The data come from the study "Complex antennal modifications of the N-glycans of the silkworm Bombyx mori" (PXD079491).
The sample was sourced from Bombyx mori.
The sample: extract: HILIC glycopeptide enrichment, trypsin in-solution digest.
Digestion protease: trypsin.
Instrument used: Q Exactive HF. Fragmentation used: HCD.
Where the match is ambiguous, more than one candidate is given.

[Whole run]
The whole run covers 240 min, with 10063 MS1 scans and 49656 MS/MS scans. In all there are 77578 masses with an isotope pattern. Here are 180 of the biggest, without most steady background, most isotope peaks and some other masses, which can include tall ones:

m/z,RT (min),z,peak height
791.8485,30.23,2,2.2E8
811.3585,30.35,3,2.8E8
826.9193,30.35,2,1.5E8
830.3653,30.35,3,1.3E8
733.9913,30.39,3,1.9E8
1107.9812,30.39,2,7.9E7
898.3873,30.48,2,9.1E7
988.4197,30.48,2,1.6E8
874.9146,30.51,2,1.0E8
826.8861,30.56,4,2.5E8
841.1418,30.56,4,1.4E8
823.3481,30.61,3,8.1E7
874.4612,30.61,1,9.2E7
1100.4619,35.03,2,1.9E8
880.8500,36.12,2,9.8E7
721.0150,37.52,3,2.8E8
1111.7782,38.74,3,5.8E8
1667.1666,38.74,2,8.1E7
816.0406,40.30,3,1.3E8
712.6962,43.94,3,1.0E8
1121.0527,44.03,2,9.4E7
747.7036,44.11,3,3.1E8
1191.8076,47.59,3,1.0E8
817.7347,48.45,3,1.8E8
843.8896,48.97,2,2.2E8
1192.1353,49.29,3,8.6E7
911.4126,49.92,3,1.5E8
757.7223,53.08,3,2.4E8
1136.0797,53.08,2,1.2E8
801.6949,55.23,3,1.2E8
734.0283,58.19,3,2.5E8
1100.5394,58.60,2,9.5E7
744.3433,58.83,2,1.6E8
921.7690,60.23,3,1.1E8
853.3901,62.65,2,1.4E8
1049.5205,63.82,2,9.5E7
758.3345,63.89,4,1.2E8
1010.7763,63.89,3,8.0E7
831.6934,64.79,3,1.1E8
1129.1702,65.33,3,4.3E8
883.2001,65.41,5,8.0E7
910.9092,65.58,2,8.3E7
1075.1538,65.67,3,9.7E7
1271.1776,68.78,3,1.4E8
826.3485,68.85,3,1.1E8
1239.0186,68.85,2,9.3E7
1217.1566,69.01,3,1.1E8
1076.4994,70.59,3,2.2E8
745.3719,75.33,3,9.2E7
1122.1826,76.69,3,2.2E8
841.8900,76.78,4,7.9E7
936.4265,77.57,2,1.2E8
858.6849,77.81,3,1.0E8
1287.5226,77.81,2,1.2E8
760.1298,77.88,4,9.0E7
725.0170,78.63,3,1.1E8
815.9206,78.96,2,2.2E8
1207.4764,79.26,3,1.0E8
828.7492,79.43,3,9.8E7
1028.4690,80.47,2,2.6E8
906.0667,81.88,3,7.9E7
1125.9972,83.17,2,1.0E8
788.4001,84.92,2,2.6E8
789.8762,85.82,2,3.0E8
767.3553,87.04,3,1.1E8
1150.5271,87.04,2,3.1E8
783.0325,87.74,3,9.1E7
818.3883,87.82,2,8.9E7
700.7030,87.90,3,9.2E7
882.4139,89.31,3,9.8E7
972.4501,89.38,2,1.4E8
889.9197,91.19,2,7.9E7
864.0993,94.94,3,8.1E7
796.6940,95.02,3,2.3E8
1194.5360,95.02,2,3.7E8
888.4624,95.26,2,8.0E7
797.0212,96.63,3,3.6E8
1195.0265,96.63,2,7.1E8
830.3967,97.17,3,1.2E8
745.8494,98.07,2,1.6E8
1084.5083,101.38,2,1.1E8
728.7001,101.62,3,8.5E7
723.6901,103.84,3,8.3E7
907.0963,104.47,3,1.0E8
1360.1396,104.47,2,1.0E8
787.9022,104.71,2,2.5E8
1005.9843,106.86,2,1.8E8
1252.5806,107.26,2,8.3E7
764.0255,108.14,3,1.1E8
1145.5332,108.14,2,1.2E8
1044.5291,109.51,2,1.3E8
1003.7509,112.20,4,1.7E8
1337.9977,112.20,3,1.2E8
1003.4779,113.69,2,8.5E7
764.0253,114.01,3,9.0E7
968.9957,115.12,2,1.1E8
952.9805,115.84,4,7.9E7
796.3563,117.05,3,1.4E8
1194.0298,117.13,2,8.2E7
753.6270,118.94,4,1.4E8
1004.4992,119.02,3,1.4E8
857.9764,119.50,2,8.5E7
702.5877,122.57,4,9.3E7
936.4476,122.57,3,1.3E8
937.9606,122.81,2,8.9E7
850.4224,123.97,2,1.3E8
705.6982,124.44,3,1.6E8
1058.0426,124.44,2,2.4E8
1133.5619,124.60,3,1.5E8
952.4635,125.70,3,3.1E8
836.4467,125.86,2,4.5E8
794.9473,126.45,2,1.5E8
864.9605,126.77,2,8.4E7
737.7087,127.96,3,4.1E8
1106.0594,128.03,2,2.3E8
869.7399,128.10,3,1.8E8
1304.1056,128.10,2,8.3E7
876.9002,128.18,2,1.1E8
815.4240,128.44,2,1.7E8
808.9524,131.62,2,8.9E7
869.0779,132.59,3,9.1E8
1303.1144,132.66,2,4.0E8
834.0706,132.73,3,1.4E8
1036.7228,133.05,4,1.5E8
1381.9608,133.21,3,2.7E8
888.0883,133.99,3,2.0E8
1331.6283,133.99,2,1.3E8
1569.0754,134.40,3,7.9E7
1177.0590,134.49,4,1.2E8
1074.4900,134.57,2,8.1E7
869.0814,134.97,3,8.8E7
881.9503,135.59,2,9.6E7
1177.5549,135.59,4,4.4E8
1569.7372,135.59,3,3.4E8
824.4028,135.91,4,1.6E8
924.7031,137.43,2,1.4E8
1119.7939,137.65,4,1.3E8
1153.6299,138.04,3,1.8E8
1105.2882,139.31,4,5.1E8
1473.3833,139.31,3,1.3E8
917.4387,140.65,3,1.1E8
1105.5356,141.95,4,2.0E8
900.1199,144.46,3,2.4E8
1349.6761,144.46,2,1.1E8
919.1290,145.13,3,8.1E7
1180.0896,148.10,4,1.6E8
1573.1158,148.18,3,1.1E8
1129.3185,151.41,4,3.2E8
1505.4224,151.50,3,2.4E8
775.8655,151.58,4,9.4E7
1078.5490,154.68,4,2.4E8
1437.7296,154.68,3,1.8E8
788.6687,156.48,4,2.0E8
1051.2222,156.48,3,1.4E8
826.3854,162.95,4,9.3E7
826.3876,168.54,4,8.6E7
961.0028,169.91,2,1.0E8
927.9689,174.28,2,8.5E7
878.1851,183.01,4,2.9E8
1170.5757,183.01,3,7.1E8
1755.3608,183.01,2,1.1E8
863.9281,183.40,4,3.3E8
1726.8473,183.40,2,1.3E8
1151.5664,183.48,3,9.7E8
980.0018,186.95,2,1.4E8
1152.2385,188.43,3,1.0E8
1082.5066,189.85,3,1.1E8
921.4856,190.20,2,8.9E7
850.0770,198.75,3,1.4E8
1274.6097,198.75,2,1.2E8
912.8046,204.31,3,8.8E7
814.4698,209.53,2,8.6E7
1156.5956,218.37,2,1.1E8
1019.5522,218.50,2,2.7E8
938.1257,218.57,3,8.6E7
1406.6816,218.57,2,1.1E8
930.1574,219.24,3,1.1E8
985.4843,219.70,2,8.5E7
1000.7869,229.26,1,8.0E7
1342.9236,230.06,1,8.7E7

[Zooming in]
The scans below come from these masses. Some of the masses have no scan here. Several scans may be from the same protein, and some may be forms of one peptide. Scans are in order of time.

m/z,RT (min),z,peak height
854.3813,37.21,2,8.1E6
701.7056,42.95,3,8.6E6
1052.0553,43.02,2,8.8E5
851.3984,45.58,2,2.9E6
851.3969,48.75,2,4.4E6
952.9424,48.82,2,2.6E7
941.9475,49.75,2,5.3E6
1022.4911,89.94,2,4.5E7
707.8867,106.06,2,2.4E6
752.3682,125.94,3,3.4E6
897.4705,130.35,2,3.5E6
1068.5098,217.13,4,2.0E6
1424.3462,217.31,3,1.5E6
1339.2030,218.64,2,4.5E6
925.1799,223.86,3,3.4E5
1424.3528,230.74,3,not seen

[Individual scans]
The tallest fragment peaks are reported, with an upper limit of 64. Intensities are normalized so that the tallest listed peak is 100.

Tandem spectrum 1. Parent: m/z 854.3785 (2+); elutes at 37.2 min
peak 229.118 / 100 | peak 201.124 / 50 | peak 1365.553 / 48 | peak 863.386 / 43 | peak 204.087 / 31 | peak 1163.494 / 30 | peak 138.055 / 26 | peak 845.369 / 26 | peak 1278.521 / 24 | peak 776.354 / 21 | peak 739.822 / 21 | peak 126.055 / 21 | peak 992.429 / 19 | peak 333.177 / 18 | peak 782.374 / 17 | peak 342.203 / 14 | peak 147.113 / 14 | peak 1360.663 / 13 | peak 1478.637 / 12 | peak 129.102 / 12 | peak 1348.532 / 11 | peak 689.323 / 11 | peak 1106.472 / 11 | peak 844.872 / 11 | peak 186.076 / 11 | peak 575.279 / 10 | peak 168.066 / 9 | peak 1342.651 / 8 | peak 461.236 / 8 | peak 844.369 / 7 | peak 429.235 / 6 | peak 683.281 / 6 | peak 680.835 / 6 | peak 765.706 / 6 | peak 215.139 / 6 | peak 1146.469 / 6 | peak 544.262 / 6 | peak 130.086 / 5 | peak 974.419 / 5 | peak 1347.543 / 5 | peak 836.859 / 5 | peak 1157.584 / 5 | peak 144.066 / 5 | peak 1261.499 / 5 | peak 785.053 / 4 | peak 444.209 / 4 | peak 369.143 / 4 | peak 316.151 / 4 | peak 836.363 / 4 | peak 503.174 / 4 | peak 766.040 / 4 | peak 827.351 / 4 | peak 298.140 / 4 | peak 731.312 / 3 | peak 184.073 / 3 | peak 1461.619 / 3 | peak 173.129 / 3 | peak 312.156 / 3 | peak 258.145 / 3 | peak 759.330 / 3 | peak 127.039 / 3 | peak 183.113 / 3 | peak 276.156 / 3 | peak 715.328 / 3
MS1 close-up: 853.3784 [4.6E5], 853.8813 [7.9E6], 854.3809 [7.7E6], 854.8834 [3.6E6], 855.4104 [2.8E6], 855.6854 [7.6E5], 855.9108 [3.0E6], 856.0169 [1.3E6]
Top candidate: not identified

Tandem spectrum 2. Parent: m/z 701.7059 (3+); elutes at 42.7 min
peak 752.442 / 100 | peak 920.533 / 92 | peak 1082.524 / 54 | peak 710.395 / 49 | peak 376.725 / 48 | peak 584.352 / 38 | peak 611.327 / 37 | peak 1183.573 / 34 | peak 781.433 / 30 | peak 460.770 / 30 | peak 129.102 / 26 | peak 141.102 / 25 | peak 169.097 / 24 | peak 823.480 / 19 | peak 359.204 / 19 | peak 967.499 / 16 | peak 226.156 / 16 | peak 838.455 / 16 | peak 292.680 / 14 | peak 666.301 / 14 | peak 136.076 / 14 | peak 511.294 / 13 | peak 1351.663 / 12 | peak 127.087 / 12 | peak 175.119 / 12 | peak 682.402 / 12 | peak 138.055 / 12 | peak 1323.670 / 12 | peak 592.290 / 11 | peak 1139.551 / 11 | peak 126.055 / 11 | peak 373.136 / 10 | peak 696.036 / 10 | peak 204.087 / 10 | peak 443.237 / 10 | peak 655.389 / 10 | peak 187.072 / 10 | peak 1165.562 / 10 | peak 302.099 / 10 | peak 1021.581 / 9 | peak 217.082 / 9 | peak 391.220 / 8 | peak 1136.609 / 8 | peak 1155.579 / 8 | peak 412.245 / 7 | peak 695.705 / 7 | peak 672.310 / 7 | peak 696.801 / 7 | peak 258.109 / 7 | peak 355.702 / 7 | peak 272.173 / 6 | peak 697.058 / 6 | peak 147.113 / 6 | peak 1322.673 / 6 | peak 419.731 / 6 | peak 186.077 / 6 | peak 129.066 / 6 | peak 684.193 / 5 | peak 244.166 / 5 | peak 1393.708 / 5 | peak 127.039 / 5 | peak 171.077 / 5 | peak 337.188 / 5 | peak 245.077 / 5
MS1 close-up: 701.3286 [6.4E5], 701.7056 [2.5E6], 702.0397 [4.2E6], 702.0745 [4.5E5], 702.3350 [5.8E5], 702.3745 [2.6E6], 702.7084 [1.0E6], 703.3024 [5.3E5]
Top candidate: RANTPAVAGEDTPAPAPKPSR 0.99
Source protein: Uncharacterized protein (A0A8R2ASK3)
Ion assignments: y1 175.119, y3 359.204, y5 584.352, y5^2 292.680, y6 655.389, y7 752.442, y7^2 376.725, y8 823.480, y8^2 412.245, y9 920.533, y9^2 460.770, y10 1021.581, y10^2 511.294, y11 1136.609, y13 1322.673, y14 1393.708, b4 443.237, b6 611.327, b7 710.395, b7^2 355.702, b8 781.433, b8^2 391.220, b9 838.455, b9^2 419.731, b10 967.499, b11 1082.524, b12 1183.573, b12^2 592.290, b14 1351.663, b12-18 1165.562, a7 682.402, a12 1155.579, a14 1323.670, precursor-18^3 695.705, int(AG) 129.066, int(PA-28) 141.102, int(PA) 169.097, int(GE) 187.072, int(DT) 217.082, int(PK) 226.156, int(ED) 245.077, int(AGE) 258.109, int(GED) 302.099, int(PAPA) 337.188, int(AGED) 373.136, precursor-18^3 iso1 696.036

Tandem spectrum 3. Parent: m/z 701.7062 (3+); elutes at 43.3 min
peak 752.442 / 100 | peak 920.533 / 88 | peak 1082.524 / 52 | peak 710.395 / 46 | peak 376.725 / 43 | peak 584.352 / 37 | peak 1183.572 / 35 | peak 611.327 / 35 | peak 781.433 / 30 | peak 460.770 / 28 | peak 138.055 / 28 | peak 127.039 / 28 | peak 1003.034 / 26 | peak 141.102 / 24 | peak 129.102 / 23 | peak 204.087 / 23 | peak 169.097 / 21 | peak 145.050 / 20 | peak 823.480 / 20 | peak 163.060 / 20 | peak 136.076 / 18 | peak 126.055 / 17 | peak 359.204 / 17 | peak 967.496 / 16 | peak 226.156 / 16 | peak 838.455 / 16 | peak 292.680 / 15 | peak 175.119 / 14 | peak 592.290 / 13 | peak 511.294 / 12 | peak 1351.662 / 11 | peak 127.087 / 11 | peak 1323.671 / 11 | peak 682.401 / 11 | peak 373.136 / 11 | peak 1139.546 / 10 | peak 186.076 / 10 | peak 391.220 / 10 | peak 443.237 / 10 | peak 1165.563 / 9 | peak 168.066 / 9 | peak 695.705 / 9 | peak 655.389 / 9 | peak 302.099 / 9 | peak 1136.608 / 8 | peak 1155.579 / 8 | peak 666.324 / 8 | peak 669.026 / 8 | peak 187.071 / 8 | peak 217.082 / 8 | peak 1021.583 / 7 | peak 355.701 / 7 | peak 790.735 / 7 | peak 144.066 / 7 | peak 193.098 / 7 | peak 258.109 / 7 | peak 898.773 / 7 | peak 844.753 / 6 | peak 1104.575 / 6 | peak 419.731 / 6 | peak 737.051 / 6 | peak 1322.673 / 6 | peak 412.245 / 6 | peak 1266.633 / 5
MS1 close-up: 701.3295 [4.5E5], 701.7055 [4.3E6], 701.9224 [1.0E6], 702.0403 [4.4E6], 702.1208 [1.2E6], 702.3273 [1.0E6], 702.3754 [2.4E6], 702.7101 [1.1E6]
Same precursor as scan 2. The peaks in common include that scan's y8, y8^2, y9, y9^2, y10, y10^2, y11 and y13.
Top candidate: RANTPAVAGEDTPAPAPKPSR 0.99
Source protein: Uncharacterized protein (A0A8R2ASK3)
Ion assignments: y1 175.119, y3 359.204, y5 584.352, y5^2 292.680, y6 655.389, y7 752.442, y7^2 376.725, y8 823.480, y8^2 412.245, y9 920.533, y9^2 460.770, y10 1021.583, y10^2 511.294, y11 1136.608, y13 1322.673, b4 443.237, b6 611.327, b7 710.395, b7^2 355.701, b8 781.433, b8^2 391.220, b9 838.455, b9^2 419.731, b10 967.496, b11 1082.524, b12 1183.572, b12^2 592.290, b14 1351.662, b12-18 1165.563, a7 682.401, a12 1155.579, a14 1323.671, precursor-18^3 695.705, int(PA-28) 141.102, int(PA) 169.097, int(GE) 187.071, int(DT) 217.082, int(PK) 226.156, int(AGE) 258.109, int(GED) 302.099, int(AGED) 373.136

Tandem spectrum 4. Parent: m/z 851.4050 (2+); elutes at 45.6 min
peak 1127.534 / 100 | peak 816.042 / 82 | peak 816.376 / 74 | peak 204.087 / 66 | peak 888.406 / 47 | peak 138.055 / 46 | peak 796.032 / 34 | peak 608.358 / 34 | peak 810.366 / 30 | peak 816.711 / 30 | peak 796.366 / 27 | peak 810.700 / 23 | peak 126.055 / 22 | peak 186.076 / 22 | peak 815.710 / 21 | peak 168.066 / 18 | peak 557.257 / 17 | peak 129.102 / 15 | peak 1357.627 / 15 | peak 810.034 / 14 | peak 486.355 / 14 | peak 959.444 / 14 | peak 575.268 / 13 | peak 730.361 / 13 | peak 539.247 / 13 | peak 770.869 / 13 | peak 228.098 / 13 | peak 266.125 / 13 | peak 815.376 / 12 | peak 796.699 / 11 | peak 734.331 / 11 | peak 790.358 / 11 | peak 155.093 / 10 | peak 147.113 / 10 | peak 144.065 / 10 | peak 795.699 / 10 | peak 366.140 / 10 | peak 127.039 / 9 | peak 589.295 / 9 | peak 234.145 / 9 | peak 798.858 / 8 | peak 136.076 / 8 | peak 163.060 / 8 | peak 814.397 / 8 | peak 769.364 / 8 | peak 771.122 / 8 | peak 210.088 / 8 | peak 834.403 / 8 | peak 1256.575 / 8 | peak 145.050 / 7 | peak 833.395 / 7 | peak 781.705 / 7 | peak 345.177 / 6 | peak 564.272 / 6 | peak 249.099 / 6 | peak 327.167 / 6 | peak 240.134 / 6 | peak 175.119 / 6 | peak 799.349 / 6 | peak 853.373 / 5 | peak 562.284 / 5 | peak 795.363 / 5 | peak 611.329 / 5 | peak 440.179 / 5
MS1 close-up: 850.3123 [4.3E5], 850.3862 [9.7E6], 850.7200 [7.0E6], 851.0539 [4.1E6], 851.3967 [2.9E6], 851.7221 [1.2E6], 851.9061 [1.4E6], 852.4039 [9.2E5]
Top candidate: GSTVTEPAAPSDAGGDAAK 0.90
Source protein: Uncharacterized protein (A0A8R2ASK3)
Ion assignments: y1 147.113, y7 589.295, y10 888.406, y11 959.444, y13 1127.534, y13^2 564.272, y14 1256.575, y15 1357.627, b4 345.177, b6 575.268, b9 814.397, y1-18 129.102, b3-18 228.098, b4-18 327.167, b6-18 557.257, int(PAA) 240.134, int(PAAPSD) 539.247

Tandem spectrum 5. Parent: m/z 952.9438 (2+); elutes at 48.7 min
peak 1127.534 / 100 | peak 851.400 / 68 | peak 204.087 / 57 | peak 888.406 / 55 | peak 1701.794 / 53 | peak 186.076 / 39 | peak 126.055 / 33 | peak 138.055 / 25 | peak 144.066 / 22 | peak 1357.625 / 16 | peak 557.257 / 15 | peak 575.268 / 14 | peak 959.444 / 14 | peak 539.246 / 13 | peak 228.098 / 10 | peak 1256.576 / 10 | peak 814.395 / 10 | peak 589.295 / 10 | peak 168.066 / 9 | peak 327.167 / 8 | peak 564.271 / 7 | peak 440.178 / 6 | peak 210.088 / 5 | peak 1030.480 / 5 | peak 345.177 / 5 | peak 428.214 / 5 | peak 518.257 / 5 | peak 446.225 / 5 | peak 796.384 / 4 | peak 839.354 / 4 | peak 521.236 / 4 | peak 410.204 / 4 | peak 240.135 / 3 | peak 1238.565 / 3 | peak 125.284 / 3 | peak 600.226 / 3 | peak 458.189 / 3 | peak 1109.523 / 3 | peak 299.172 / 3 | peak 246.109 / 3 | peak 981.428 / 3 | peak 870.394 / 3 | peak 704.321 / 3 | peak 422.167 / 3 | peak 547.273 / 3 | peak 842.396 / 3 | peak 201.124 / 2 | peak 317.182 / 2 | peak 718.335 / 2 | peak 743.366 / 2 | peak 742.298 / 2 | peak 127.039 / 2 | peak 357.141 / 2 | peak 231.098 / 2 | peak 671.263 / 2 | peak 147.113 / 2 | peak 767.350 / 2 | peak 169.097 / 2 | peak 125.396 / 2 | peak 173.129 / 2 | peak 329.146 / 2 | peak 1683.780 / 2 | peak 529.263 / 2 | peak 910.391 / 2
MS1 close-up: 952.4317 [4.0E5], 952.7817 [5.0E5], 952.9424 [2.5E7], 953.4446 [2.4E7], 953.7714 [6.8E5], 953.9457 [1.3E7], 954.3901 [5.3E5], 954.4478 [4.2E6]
Top candidate: GSTVTEPAAPSDAGGDAAK plus O-linked sugar of composition HexNAc1 (+203.079 Da), site not determined 0.90
Source protein: Uncharacterized protein (A0A8R2ASK3)
Ion assignments: y1 147.113, y6 518.257, y7 589.295, y8 704.321, y10 888.406, y11 959.444, y12 1030.480, y13 1127.534, y13^2 564.271, y14 1256.576, y15 1357.625, b3 246.109, b4 345.177, b5 446.225, b6 575.268, b9 814.395, y2-17 201.124, y10-18 870.394, y13-18 1109.523, y14-18 1238.565, b3-18 228.098, b4-18 327.167, b5-18 428.214, b6-18 557.257, b9-18 796.384, a4 317.182, a6 547.273, oxonium HexNAc fragment 138.055, oxonium HexNAc fragment 144.066, oxonium HexNAc-2H2O 168.066, oxonium HexNAc-H2O 186.076, oxonium HexNAc 204.087, Y0^2 851.400, Y0 1701.794, int(PA) 169.097, int(TE) 231.098, int(PAA) 240.135, int(PAAPSD) 539.246

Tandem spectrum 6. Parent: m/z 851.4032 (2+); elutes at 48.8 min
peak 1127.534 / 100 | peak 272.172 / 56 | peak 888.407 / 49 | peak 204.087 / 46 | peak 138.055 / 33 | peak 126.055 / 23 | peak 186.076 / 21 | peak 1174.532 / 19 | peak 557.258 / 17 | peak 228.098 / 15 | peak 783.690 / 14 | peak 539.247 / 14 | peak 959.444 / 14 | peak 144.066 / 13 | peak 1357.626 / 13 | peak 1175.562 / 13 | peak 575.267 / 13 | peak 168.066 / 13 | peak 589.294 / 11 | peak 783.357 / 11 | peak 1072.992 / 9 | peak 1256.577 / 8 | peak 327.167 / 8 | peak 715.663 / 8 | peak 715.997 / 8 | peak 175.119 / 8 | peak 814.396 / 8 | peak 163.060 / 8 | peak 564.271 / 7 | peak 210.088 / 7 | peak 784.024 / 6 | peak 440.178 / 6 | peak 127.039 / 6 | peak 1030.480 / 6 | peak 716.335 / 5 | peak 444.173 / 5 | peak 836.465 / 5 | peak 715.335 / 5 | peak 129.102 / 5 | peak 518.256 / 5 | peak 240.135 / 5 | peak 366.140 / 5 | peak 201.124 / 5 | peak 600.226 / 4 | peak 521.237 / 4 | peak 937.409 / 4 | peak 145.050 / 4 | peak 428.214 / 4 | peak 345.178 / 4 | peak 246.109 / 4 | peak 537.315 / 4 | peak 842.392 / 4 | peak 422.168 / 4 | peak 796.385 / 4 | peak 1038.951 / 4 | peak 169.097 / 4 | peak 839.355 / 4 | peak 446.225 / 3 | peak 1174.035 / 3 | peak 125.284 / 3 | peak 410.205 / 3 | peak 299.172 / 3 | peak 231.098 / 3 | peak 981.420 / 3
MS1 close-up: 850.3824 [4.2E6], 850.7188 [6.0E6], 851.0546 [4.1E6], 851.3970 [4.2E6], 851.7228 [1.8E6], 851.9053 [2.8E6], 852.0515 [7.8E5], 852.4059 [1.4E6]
The same precursor as scan 4, but 3 min later. Shared peaks include scan 4's b9, y7, y10, y11, y13, y13^2, y14 and y15.
Top candidate: GSTVTEPAAPSDAGGDAAK 0.99
Source protein: Uncharacterized protein (A0A8R2ASK3)
Ion assignments: y6 518.256, y7 589.294, y10 888.407, y11 959.444, y12 1030.480, y13 1127.534, y13^2 564.271, y14 1256.577, y15 1357.626, b3 246.109, b4 345.178, b5 446.225, b6 575.267, b9 814.396, y1-18 129.102, y2-17 201.124, b3-18 228.098, b4-18 327.167, b5-18 428.214, b6-18 557.258, b9-18 796.385, precursor-18^2 842.392, int(PA) 169.097, int(TE) 231.098, int(PAA) 240.135, int(PAAPSD) 539.247

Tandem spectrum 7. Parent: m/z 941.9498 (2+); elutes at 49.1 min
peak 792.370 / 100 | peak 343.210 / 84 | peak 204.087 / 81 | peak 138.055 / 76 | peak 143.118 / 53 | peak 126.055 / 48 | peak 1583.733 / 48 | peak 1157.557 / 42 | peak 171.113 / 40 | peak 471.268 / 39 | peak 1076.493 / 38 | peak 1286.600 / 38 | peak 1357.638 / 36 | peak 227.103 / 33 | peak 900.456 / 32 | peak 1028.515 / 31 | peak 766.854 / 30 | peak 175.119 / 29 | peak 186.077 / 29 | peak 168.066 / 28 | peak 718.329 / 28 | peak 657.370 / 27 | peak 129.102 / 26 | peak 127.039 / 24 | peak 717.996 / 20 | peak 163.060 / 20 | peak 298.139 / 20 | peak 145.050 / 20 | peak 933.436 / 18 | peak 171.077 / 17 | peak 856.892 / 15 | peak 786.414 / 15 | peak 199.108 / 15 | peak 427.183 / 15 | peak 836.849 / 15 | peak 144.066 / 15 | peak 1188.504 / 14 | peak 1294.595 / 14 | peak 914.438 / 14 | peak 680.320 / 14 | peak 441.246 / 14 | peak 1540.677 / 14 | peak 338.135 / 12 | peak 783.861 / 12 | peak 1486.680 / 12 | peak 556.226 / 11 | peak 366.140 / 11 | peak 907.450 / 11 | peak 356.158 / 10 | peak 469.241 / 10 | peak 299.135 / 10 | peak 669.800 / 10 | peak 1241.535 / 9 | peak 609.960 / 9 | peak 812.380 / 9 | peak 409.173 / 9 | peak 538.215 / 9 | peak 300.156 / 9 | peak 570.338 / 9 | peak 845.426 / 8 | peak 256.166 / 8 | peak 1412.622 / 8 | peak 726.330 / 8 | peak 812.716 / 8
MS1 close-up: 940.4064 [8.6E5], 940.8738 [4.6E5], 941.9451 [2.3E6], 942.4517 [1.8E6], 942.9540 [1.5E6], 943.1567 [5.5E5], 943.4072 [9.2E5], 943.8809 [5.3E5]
Top candidate: AVEPEAEEQNESVQPAR 0.99
Source protein: Uncharacterized protein (A0A8R2ASK3)
Ion assignments: y1 175.119, y3 343.210, y4 471.268, y5 570.338, y6 657.370, y7 786.414, y8 900.456, y9 1028.515, y10 1157.557, y11 1286.600, y12 1357.638, y13 1486.680, y14 1583.733, y14^2 792.370, y15^2 856.892, b2 171.113, b3 300.156, b7 726.330, b13 1412.622, b14 1540.677, y14-17^2 783.861, a2 143.118, precursor-17^2 933.436, int(EP-28) 199.108, int(EP) 227.103, int(PEA) 298.139, int(EPEA) 427.183, int(PEAEE) 556.226

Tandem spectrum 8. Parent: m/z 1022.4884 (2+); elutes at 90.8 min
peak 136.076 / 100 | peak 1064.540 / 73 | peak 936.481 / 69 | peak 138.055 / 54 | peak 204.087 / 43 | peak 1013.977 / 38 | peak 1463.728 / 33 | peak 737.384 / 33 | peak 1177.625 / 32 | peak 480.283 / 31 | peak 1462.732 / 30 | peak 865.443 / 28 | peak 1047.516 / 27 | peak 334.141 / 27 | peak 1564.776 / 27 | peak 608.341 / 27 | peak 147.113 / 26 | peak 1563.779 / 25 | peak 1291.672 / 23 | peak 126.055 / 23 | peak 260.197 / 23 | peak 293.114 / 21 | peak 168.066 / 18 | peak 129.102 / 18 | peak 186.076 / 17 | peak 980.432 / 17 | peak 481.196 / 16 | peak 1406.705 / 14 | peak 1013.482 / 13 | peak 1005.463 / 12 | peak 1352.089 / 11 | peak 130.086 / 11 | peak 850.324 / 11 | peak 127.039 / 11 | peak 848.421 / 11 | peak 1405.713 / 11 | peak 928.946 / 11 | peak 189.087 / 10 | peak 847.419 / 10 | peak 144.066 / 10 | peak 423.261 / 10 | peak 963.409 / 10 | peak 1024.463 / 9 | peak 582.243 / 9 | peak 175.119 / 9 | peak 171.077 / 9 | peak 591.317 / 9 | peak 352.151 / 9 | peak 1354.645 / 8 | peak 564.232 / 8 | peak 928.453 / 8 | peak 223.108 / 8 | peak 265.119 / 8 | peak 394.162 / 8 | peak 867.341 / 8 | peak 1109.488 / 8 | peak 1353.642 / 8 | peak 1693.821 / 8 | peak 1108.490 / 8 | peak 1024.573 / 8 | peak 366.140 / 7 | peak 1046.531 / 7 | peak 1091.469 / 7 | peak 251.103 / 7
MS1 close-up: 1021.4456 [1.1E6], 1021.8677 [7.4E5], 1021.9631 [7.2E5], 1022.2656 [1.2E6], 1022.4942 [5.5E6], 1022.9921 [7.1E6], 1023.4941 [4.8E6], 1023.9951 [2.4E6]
Top candidate: TSYETGNNIQAQEQGYLK 0.99
Source protein: Putative cuticle protein (BmorCPR34, C0H6M6)
Ion assignments: y1 147.113, y2 260.197, y3 423.261, y4 480.283, y5 608.341, y6 737.384, y7 865.443, y8 936.481, y9 1064.540, y10 1177.625, y11 1291.672, y12 1405.713, y13 1462.732, y14 1563.779, y16^2 928.453, b2 189.087, b3 352.151, b4 481.196, b5 582.243, b9 980.432, b10 1108.490, y1-18 129.102, y1-17 130.086, y5-17 591.317, y7-17 848.421, y9-18 1046.531, y9-17 1047.516, b2-18 171.077, b3-18 334.141, b5-18 564.232, b8-17 850.324, b9-17 963.409, b10-17 1091.469, precursor-18^2 1013.482, precursor-17^2 1013.977, int(SY-28) 223.108, int(SY) 251.103, int(YE-28) 265.119, int(YE) 293.114, int(YET) 394.162, imm(Y) 136.076, b10 iso1 1109.488, y12 iso1 1406.705, y13 iso1 1463.728, y14 iso1 1564.776

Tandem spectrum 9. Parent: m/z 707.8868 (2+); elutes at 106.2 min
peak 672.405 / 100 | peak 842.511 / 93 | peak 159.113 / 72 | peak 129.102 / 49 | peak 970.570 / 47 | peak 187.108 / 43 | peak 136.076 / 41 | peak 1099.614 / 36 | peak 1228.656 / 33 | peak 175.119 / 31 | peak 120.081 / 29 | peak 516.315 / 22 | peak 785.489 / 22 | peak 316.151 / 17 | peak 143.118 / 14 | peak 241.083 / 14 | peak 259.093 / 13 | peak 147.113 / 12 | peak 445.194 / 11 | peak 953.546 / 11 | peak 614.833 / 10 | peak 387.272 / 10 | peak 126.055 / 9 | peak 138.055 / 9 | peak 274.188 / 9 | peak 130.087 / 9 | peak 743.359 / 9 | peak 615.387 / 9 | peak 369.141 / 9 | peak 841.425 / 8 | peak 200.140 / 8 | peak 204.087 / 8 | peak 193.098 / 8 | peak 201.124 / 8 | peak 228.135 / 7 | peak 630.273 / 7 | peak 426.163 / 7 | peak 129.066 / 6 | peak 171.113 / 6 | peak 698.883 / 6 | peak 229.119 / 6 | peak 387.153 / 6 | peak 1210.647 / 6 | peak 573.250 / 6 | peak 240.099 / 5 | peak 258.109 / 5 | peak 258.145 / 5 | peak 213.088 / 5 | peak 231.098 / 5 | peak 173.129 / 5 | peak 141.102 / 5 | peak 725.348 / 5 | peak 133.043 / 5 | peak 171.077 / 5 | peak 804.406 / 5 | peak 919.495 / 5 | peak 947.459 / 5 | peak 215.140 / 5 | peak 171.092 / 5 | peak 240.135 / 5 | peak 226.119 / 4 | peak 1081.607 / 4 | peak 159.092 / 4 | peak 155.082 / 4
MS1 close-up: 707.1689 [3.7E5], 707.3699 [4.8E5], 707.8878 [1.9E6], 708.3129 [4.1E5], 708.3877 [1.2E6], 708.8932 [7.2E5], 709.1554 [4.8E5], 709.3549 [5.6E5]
Top candidate: SVEEQGIGVEIVR 0.99
Source protein: Intracellular signal transduction (A0A8R2R925)
Ion assignments: y1 175.119, y2 274.188, y3 387.272, y4 516.315, y5 615.387, y6 672.405, y7 785.489, y8 842.511, y9 970.570, y10 1099.614, y11 1228.656, y11^2 614.833, b2 187.108, b3 316.151, b4 445.194, b5 573.250, b6 630.273, b7 743.359, y9-17 953.546, y10-18 1081.607, y11-18 1210.647, b7-18 725.348, a2 159.113, precursor-18^2 698.883, int(GI-28) 143.118, int(GI) 171.113, int(VE-28) 201.124, int(GIG) 228.135, int(VE) 229.119, int(EE-28) 231.098, int(EQ-18) 240.099, int(EE-18) 241.083, int(EQ) 258.109, int(EE) 259.093, int(EEQ-18) 369.141, int(EEQ) 387.153

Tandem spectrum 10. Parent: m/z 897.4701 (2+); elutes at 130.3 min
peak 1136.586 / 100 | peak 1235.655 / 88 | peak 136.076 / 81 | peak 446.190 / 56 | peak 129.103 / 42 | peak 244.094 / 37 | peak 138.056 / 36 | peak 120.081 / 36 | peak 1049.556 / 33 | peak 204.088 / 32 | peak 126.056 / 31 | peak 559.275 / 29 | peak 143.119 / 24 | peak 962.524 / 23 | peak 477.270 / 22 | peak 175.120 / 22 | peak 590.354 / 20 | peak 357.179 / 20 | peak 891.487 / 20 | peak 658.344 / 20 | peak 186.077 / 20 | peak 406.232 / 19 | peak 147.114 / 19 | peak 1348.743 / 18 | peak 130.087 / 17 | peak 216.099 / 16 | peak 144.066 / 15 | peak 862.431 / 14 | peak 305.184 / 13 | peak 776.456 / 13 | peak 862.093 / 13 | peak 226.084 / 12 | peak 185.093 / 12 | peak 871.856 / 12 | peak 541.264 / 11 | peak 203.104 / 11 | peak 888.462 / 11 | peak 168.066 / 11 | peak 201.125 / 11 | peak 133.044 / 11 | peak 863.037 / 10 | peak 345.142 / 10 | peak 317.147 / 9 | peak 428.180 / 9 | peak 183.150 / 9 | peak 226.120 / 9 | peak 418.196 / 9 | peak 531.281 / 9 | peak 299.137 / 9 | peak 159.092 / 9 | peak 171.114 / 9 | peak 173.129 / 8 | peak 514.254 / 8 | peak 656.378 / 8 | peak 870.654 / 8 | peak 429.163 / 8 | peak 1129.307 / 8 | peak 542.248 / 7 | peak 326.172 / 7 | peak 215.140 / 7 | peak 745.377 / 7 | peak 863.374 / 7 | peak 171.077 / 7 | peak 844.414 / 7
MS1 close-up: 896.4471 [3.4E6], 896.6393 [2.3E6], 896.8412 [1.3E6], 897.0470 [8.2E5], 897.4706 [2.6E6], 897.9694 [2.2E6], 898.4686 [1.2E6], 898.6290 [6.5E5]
Top candidate: TTNEIVSSADSVLATSAK 0.99
Source protein: Intracellular signal transduction (A0A8R2R925)
Ion assignments: y1 147.114, y3 305.184, y4 406.232, y5 477.270, y6 590.354, y8 776.456, y9 891.487, y10 962.524, y11 1049.556, y12 1136.586, y13 1235.655, y14 1348.743, b2 203.104, b3 317.147, b4 446.190, b5 559.275, b6 658.344, b7 745.377, y1-18 129.103, y1-17 130.087, y2-17 201.125, b2-18 185.093, b3-18 299.137, b4-18 428.180, b4-17 429.163, b5-18 541.264, b5-17 542.248, a4 418.196, a5 531.281, precursor-18^2 888.462, int(TN) 216.099, int(NE-18) 226.084, int(NE) 244.094, int(TNE) 345.142, int(NEI) 357.179

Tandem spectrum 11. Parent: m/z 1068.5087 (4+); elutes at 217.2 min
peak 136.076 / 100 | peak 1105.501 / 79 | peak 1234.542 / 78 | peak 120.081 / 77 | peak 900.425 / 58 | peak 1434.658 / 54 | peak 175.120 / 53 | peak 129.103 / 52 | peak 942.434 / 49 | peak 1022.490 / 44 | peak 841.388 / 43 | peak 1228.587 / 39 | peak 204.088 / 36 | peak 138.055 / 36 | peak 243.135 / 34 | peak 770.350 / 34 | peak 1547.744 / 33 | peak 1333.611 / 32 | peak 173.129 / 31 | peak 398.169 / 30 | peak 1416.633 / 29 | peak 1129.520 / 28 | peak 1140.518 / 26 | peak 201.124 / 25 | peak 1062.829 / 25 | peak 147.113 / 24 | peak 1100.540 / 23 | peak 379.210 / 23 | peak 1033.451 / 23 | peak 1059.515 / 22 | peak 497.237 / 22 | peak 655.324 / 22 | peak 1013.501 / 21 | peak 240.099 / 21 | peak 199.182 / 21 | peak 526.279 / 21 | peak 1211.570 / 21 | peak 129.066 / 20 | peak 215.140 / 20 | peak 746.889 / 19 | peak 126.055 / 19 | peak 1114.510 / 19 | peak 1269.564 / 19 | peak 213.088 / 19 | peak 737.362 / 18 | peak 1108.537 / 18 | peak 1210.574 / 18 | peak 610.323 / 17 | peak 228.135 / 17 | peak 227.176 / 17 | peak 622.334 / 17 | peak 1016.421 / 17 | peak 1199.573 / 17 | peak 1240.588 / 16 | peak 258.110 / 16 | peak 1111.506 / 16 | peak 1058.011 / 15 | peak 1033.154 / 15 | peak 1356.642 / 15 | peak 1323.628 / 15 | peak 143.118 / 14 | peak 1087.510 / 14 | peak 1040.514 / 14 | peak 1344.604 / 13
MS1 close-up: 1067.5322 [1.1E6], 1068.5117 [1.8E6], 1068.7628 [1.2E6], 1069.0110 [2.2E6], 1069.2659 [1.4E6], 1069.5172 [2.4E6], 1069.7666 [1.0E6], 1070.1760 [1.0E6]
Top candidate: TVGDNQDNTALVQQGSYTYTAPDGQVITVEYTADEFGFR 0.99
Source protein: Putative cuticle protein (BmorCPR34, C0H6M6)
Ion assignments: y1 175.120, y3 379.210, y4 526.279, y5 655.324, y6 770.350, y7 841.388, y8 942.434, y9 1105.501, y10 1234.542, y11 1333.611, y12 1434.658, y13 1547.744, y18^2 1022.490, y19^2 1058.011, y20^2 1108.537, y22^2 1240.588, b2 201.124, b11 1129.520, b12 1228.587, b13 1356.642, b11-18 1111.506, b12-18 1210.574, b12-17 1211.570, a2 173.129, int(PD) 213.088, int(IT) 215.140, int(VQ) 228.135, int(PDGQ) 398.169, int(PDGQV) 497.237, int(PDGQVI) 610.323, imm(F) 120.081, imm(Y) 136.076

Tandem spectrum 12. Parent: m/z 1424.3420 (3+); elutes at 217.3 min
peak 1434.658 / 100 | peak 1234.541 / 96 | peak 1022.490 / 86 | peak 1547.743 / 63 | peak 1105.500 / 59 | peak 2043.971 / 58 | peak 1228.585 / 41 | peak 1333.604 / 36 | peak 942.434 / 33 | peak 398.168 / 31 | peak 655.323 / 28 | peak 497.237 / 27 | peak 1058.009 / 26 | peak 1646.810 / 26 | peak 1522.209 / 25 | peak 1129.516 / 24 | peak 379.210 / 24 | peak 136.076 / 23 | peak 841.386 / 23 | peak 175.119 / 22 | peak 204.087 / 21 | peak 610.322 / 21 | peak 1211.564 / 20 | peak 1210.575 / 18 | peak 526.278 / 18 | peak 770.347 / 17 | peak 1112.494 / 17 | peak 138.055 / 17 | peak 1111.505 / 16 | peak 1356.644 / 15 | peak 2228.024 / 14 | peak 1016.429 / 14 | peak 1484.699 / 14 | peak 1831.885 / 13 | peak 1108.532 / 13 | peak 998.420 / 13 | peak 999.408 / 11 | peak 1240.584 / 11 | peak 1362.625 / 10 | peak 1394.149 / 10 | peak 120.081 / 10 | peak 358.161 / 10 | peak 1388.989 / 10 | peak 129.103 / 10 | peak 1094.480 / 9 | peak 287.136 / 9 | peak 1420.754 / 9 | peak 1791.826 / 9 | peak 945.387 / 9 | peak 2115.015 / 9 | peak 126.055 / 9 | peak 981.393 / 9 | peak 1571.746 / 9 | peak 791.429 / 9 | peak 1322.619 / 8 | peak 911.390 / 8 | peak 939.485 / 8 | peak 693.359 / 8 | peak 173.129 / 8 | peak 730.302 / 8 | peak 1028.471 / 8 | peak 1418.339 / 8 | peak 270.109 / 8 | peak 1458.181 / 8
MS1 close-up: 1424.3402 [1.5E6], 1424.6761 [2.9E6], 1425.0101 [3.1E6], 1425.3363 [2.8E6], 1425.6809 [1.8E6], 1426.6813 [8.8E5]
The same neutral mass as scan 11, in a different charge state and at about the same time. The peaks in common include that scan's y10, y11, y12, y13, y18^2, y19^2, y20^2 and y22^2.
Top candidate: TVGDNQDNTALVQQGSYTYTAPDGQVITVEYTADEFGFR 0.99
Source protein: Putative cuticle protein (BmorCPR34, C0H6M6)
Ion assignments: y1 175.119, y3 379.210, y4 526.278, y5 655.323, y6 770.347, y7 841.386, y8 942.434, y9 1105.500, y10 1234.541, y11 1333.604, y12 1434.658, y13 1547.743, y14 1646.810, y16 1831.885, y18 2043.971, y18^2 1022.490, y19 2115.015, y19^2 1058.009, y20^2 1108.532, y22^2 1240.584, y25^2 1394.149, y26^2 1458.181, y27^2 1522.209, y28^2 1571.746, b7 730.302, b9 945.387, b10 1016.429, b11 1129.516, b12 1228.585, b13 1356.644, b14 1484.699, b17 1791.826, b21 2228.024, b10-18 998.420, b10-17 999.408, b11-18 1111.505, b11-17 1112.494, b12-18 1210.575, b12-17 1211.564, a2 173.129, precursor-18^3 1418.339, int(PDG) 270.109, int(NTA) 287.136, int(PDGQ) 398.168, int(PDGQV) 497.237, int(PDGQVI) 610.322, imm(F) 120.081, imm(Y) 136.076

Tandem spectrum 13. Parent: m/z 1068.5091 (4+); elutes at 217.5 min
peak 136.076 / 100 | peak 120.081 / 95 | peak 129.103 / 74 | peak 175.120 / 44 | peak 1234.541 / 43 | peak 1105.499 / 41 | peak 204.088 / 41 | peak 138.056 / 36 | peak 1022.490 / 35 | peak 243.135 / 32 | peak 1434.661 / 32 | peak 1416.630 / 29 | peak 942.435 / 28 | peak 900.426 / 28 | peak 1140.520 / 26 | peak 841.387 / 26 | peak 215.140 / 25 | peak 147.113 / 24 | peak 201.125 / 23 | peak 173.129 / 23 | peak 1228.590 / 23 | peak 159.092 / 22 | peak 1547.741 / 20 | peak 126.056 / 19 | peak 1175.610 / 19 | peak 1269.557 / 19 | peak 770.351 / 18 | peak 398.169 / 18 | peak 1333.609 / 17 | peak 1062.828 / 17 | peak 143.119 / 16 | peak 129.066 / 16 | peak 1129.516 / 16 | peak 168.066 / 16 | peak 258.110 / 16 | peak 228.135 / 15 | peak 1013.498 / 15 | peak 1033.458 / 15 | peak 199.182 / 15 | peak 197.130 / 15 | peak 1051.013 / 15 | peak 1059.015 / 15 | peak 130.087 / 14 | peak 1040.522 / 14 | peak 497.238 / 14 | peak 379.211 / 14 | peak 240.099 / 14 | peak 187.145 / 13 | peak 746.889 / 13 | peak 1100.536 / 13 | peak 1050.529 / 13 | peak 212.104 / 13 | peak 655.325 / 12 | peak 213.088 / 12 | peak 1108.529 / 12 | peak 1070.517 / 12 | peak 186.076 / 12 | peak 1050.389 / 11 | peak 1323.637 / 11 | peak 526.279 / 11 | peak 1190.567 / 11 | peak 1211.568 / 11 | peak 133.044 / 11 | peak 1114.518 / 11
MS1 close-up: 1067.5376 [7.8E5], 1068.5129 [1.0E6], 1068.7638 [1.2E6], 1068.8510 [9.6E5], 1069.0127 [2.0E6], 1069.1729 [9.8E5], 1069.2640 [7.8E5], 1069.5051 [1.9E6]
Same precursor as scan 11 and at about the same time. The peaks in common include that scan's y8, y9, y10, y11, y12, y13, y18^2 and y20^2.
Top candidate: TVGDNQDNTALVQQGSYTYTAPDGQVITVEYTADEFGFR 0.90
Source protein: Putative cuticle protein (BmorCPR34, C0H6M6)
Ion assignments: y1 175.120, y3 379.211, y4 526.279, y5 655.325, y6 770.351, y7 841.387, y8 942.435, y9 1105.499, y10 1234.541, y11 1333.609, y12 1434.661, y13 1547.741, y18^2 1022.490, y20^2 1108.529, b2 201.125, b11 1129.516, b12 1228.590, b12-17 1211.568, a2 173.129, int(IT-28) 187.145, int(IT-18) 197.130, int(PD) 213.088, int(IT) 215.140, int(VQ) 228.135, int(PDGQ) 398.169, int(PDGQV) 497.238, imm(F) 120.081, imm(Y) 136.076

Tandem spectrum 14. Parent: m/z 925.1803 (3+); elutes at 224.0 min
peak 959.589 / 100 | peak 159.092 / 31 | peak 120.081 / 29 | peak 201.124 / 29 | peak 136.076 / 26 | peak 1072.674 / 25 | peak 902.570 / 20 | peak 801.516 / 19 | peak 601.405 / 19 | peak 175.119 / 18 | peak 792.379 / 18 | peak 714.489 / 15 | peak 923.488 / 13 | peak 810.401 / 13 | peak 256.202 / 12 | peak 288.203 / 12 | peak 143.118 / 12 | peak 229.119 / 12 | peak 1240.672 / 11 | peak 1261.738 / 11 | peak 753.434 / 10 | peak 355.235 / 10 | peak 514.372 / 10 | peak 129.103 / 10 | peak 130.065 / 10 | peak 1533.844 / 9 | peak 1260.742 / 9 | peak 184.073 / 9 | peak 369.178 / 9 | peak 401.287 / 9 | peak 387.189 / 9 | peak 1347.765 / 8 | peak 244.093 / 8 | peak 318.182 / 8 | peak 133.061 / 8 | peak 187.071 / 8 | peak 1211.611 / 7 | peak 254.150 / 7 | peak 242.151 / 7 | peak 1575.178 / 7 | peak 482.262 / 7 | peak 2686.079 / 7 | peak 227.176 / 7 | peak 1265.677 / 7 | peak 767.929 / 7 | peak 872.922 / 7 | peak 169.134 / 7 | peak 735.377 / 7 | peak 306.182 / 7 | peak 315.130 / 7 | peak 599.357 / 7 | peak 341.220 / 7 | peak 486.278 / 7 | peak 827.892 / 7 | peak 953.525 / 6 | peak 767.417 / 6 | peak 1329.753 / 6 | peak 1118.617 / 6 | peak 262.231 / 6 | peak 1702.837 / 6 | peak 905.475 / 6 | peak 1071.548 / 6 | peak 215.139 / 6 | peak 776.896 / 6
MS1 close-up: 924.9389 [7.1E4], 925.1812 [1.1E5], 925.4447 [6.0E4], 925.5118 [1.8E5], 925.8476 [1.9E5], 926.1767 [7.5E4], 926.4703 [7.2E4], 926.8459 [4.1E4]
Top candidate: DIGTLYFIFGIWSGMIGTSLSLLIR 0.99
Source protein: Cytochrome c oxidase subunit 1 (COI, Q9MIE0)
Ion assignments: y1 175.119, y2 288.203, y3 401.287, y4 514.372, y5 601.405, y6 714.489, y7 801.516, y8 902.570, y9 959.589, y10 1072.674, y12 1260.742, y13 1347.765, y14 1533.844, y24^2 1329.753, b2 229.119, b4 387.189, b7 810.401, b8 923.488, b11 1240.672, b4-18 369.178, b5-18 482.262, b8-18 905.475, a2 201.124, int(TL) 215.139, int(LL) 227.176, int(IFG) 318.182, imm(F) 120.081, imm(Y) 136.076, imm(W) 159.092, y12 iso1 1261.738

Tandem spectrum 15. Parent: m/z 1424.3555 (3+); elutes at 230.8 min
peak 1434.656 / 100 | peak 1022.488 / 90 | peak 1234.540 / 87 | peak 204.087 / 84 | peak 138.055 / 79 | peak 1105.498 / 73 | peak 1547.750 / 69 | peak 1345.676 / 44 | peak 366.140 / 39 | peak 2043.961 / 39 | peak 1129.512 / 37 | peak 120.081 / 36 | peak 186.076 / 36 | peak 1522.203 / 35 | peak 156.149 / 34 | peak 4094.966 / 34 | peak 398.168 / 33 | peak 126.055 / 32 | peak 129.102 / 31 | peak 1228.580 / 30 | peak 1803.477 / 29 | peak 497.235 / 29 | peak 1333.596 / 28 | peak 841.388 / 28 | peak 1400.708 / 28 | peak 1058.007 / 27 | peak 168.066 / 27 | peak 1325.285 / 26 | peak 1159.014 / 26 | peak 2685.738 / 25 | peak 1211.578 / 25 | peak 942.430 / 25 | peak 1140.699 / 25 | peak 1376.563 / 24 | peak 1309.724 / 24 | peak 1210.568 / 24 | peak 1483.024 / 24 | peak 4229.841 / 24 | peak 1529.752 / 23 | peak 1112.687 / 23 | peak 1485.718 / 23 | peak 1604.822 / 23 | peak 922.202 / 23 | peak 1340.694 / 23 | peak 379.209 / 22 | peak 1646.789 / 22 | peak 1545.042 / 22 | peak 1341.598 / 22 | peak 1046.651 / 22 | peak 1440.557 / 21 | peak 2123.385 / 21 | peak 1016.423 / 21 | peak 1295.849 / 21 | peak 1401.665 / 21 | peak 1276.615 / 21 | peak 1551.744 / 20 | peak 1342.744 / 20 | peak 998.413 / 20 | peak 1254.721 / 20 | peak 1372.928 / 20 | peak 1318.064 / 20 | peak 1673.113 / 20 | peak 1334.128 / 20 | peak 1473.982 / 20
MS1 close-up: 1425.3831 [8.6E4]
Same neutral mass as scan 13, at another charge, but 13 min later. The peaks in common include scan 13's y7, y8, y9, y10, y11, y12, y13 and y18^2.
Top candidate: TVGDNQDNTALVQQGSYTYTAPDGQVITVEYTADEFGFR 0.90
Source protein: Putative cuticle protein (BmorCPR34, C0H6M6)
Ion assignments: y3 379.209, y7 841.388, y8 942.430, y9 1105.498, y10 1234.540, y11 1333.596, y12 1434.656, y13 1547.750, y18 2043.961, y18^2 1022.488, y19^2 1058.007, y27^2 1522.203, b10 1016.423, b11 1129.512, b12 1228.580, b10-18 998.413, b12-18 1210.568, int(PDGQ) 398.168, int(PDGQV) 497.235, imm(F) 120.081, b12-18 iso1 1211.578

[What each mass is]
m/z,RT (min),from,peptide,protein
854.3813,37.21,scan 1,unknown,-
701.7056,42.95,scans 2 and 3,RANTPAVAGEDTPAPAPKPSR,Uncharacterized protein (A0A8R2ASK3)
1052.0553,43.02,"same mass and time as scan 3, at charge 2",RANTPAVAGEDTPAPAPKPSR,Uncharacterized protein (A0A8R2ASK3)
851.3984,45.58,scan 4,GSTVTEPAAPSDAGGDAAK,Uncharacterized protein (A0A8R2ASK3)
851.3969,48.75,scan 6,GSTVTEPAAPSDAGGDAAK,Uncharacterized protein (A0A8R2ASK3)
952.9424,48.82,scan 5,GSTVTEPAAPSDAGGDAAK with O-linked sugar of composition HexNAc1 (+203.079 Da); the site is not settled,Uncharacterized protein (A0A8R2ASK3)
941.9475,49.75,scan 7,AVEPEAEEQNESVQPAR,Uncharacterized protein (A0A8R2ASK3)
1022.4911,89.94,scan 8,TSYETGNNIQAQEQGYLK,BmorCPR34
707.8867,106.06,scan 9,SVEEQGIGVEIVR,Intracellular signal transduction (A0A8R2R925)
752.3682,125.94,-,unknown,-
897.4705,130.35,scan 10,TTNEIVSSADSVLATSAK,Intracellular signal transduction (A0A8R2R925)
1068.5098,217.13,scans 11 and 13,TVGDNQDNTALVQQGSYTYTAPDGQVITVEYTADEFGFR,BmorCPR34
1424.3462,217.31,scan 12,TVGDNQDNTALVQQGSYTYTAPDGQVITVEYTADEFGFR,BmorCPR34
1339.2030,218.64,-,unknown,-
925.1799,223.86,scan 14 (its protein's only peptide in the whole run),DIGTLYFIFGIWSGMIGTSLSLLIR,COI (rests on one peptide)
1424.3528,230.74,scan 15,TVGDNQDNTALVQQGSYTYTAPDGQVITVEYTADEFGFR,BmorCPR34

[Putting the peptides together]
- Scans 2, 3, 4, 5, 6 and 7: 3 peptides of Uncharacterized protein (A0A8R2ASK3). These scans cover residues 120-138, 146-166 and 176-192 of its 202 residues.
- Scans 8, 11, 12, 13 and 15: 2 peptides of Putative cuticle protein (BmorCPR34, C0H6M6). These scans cover residues 88-144 of its 207 residues.
- Scans 9 and 10: 2 peptides of Intracellular signal transduction (A0A8R2R925). These scans cover residues 93-110 and 201-213 of its 901 residues.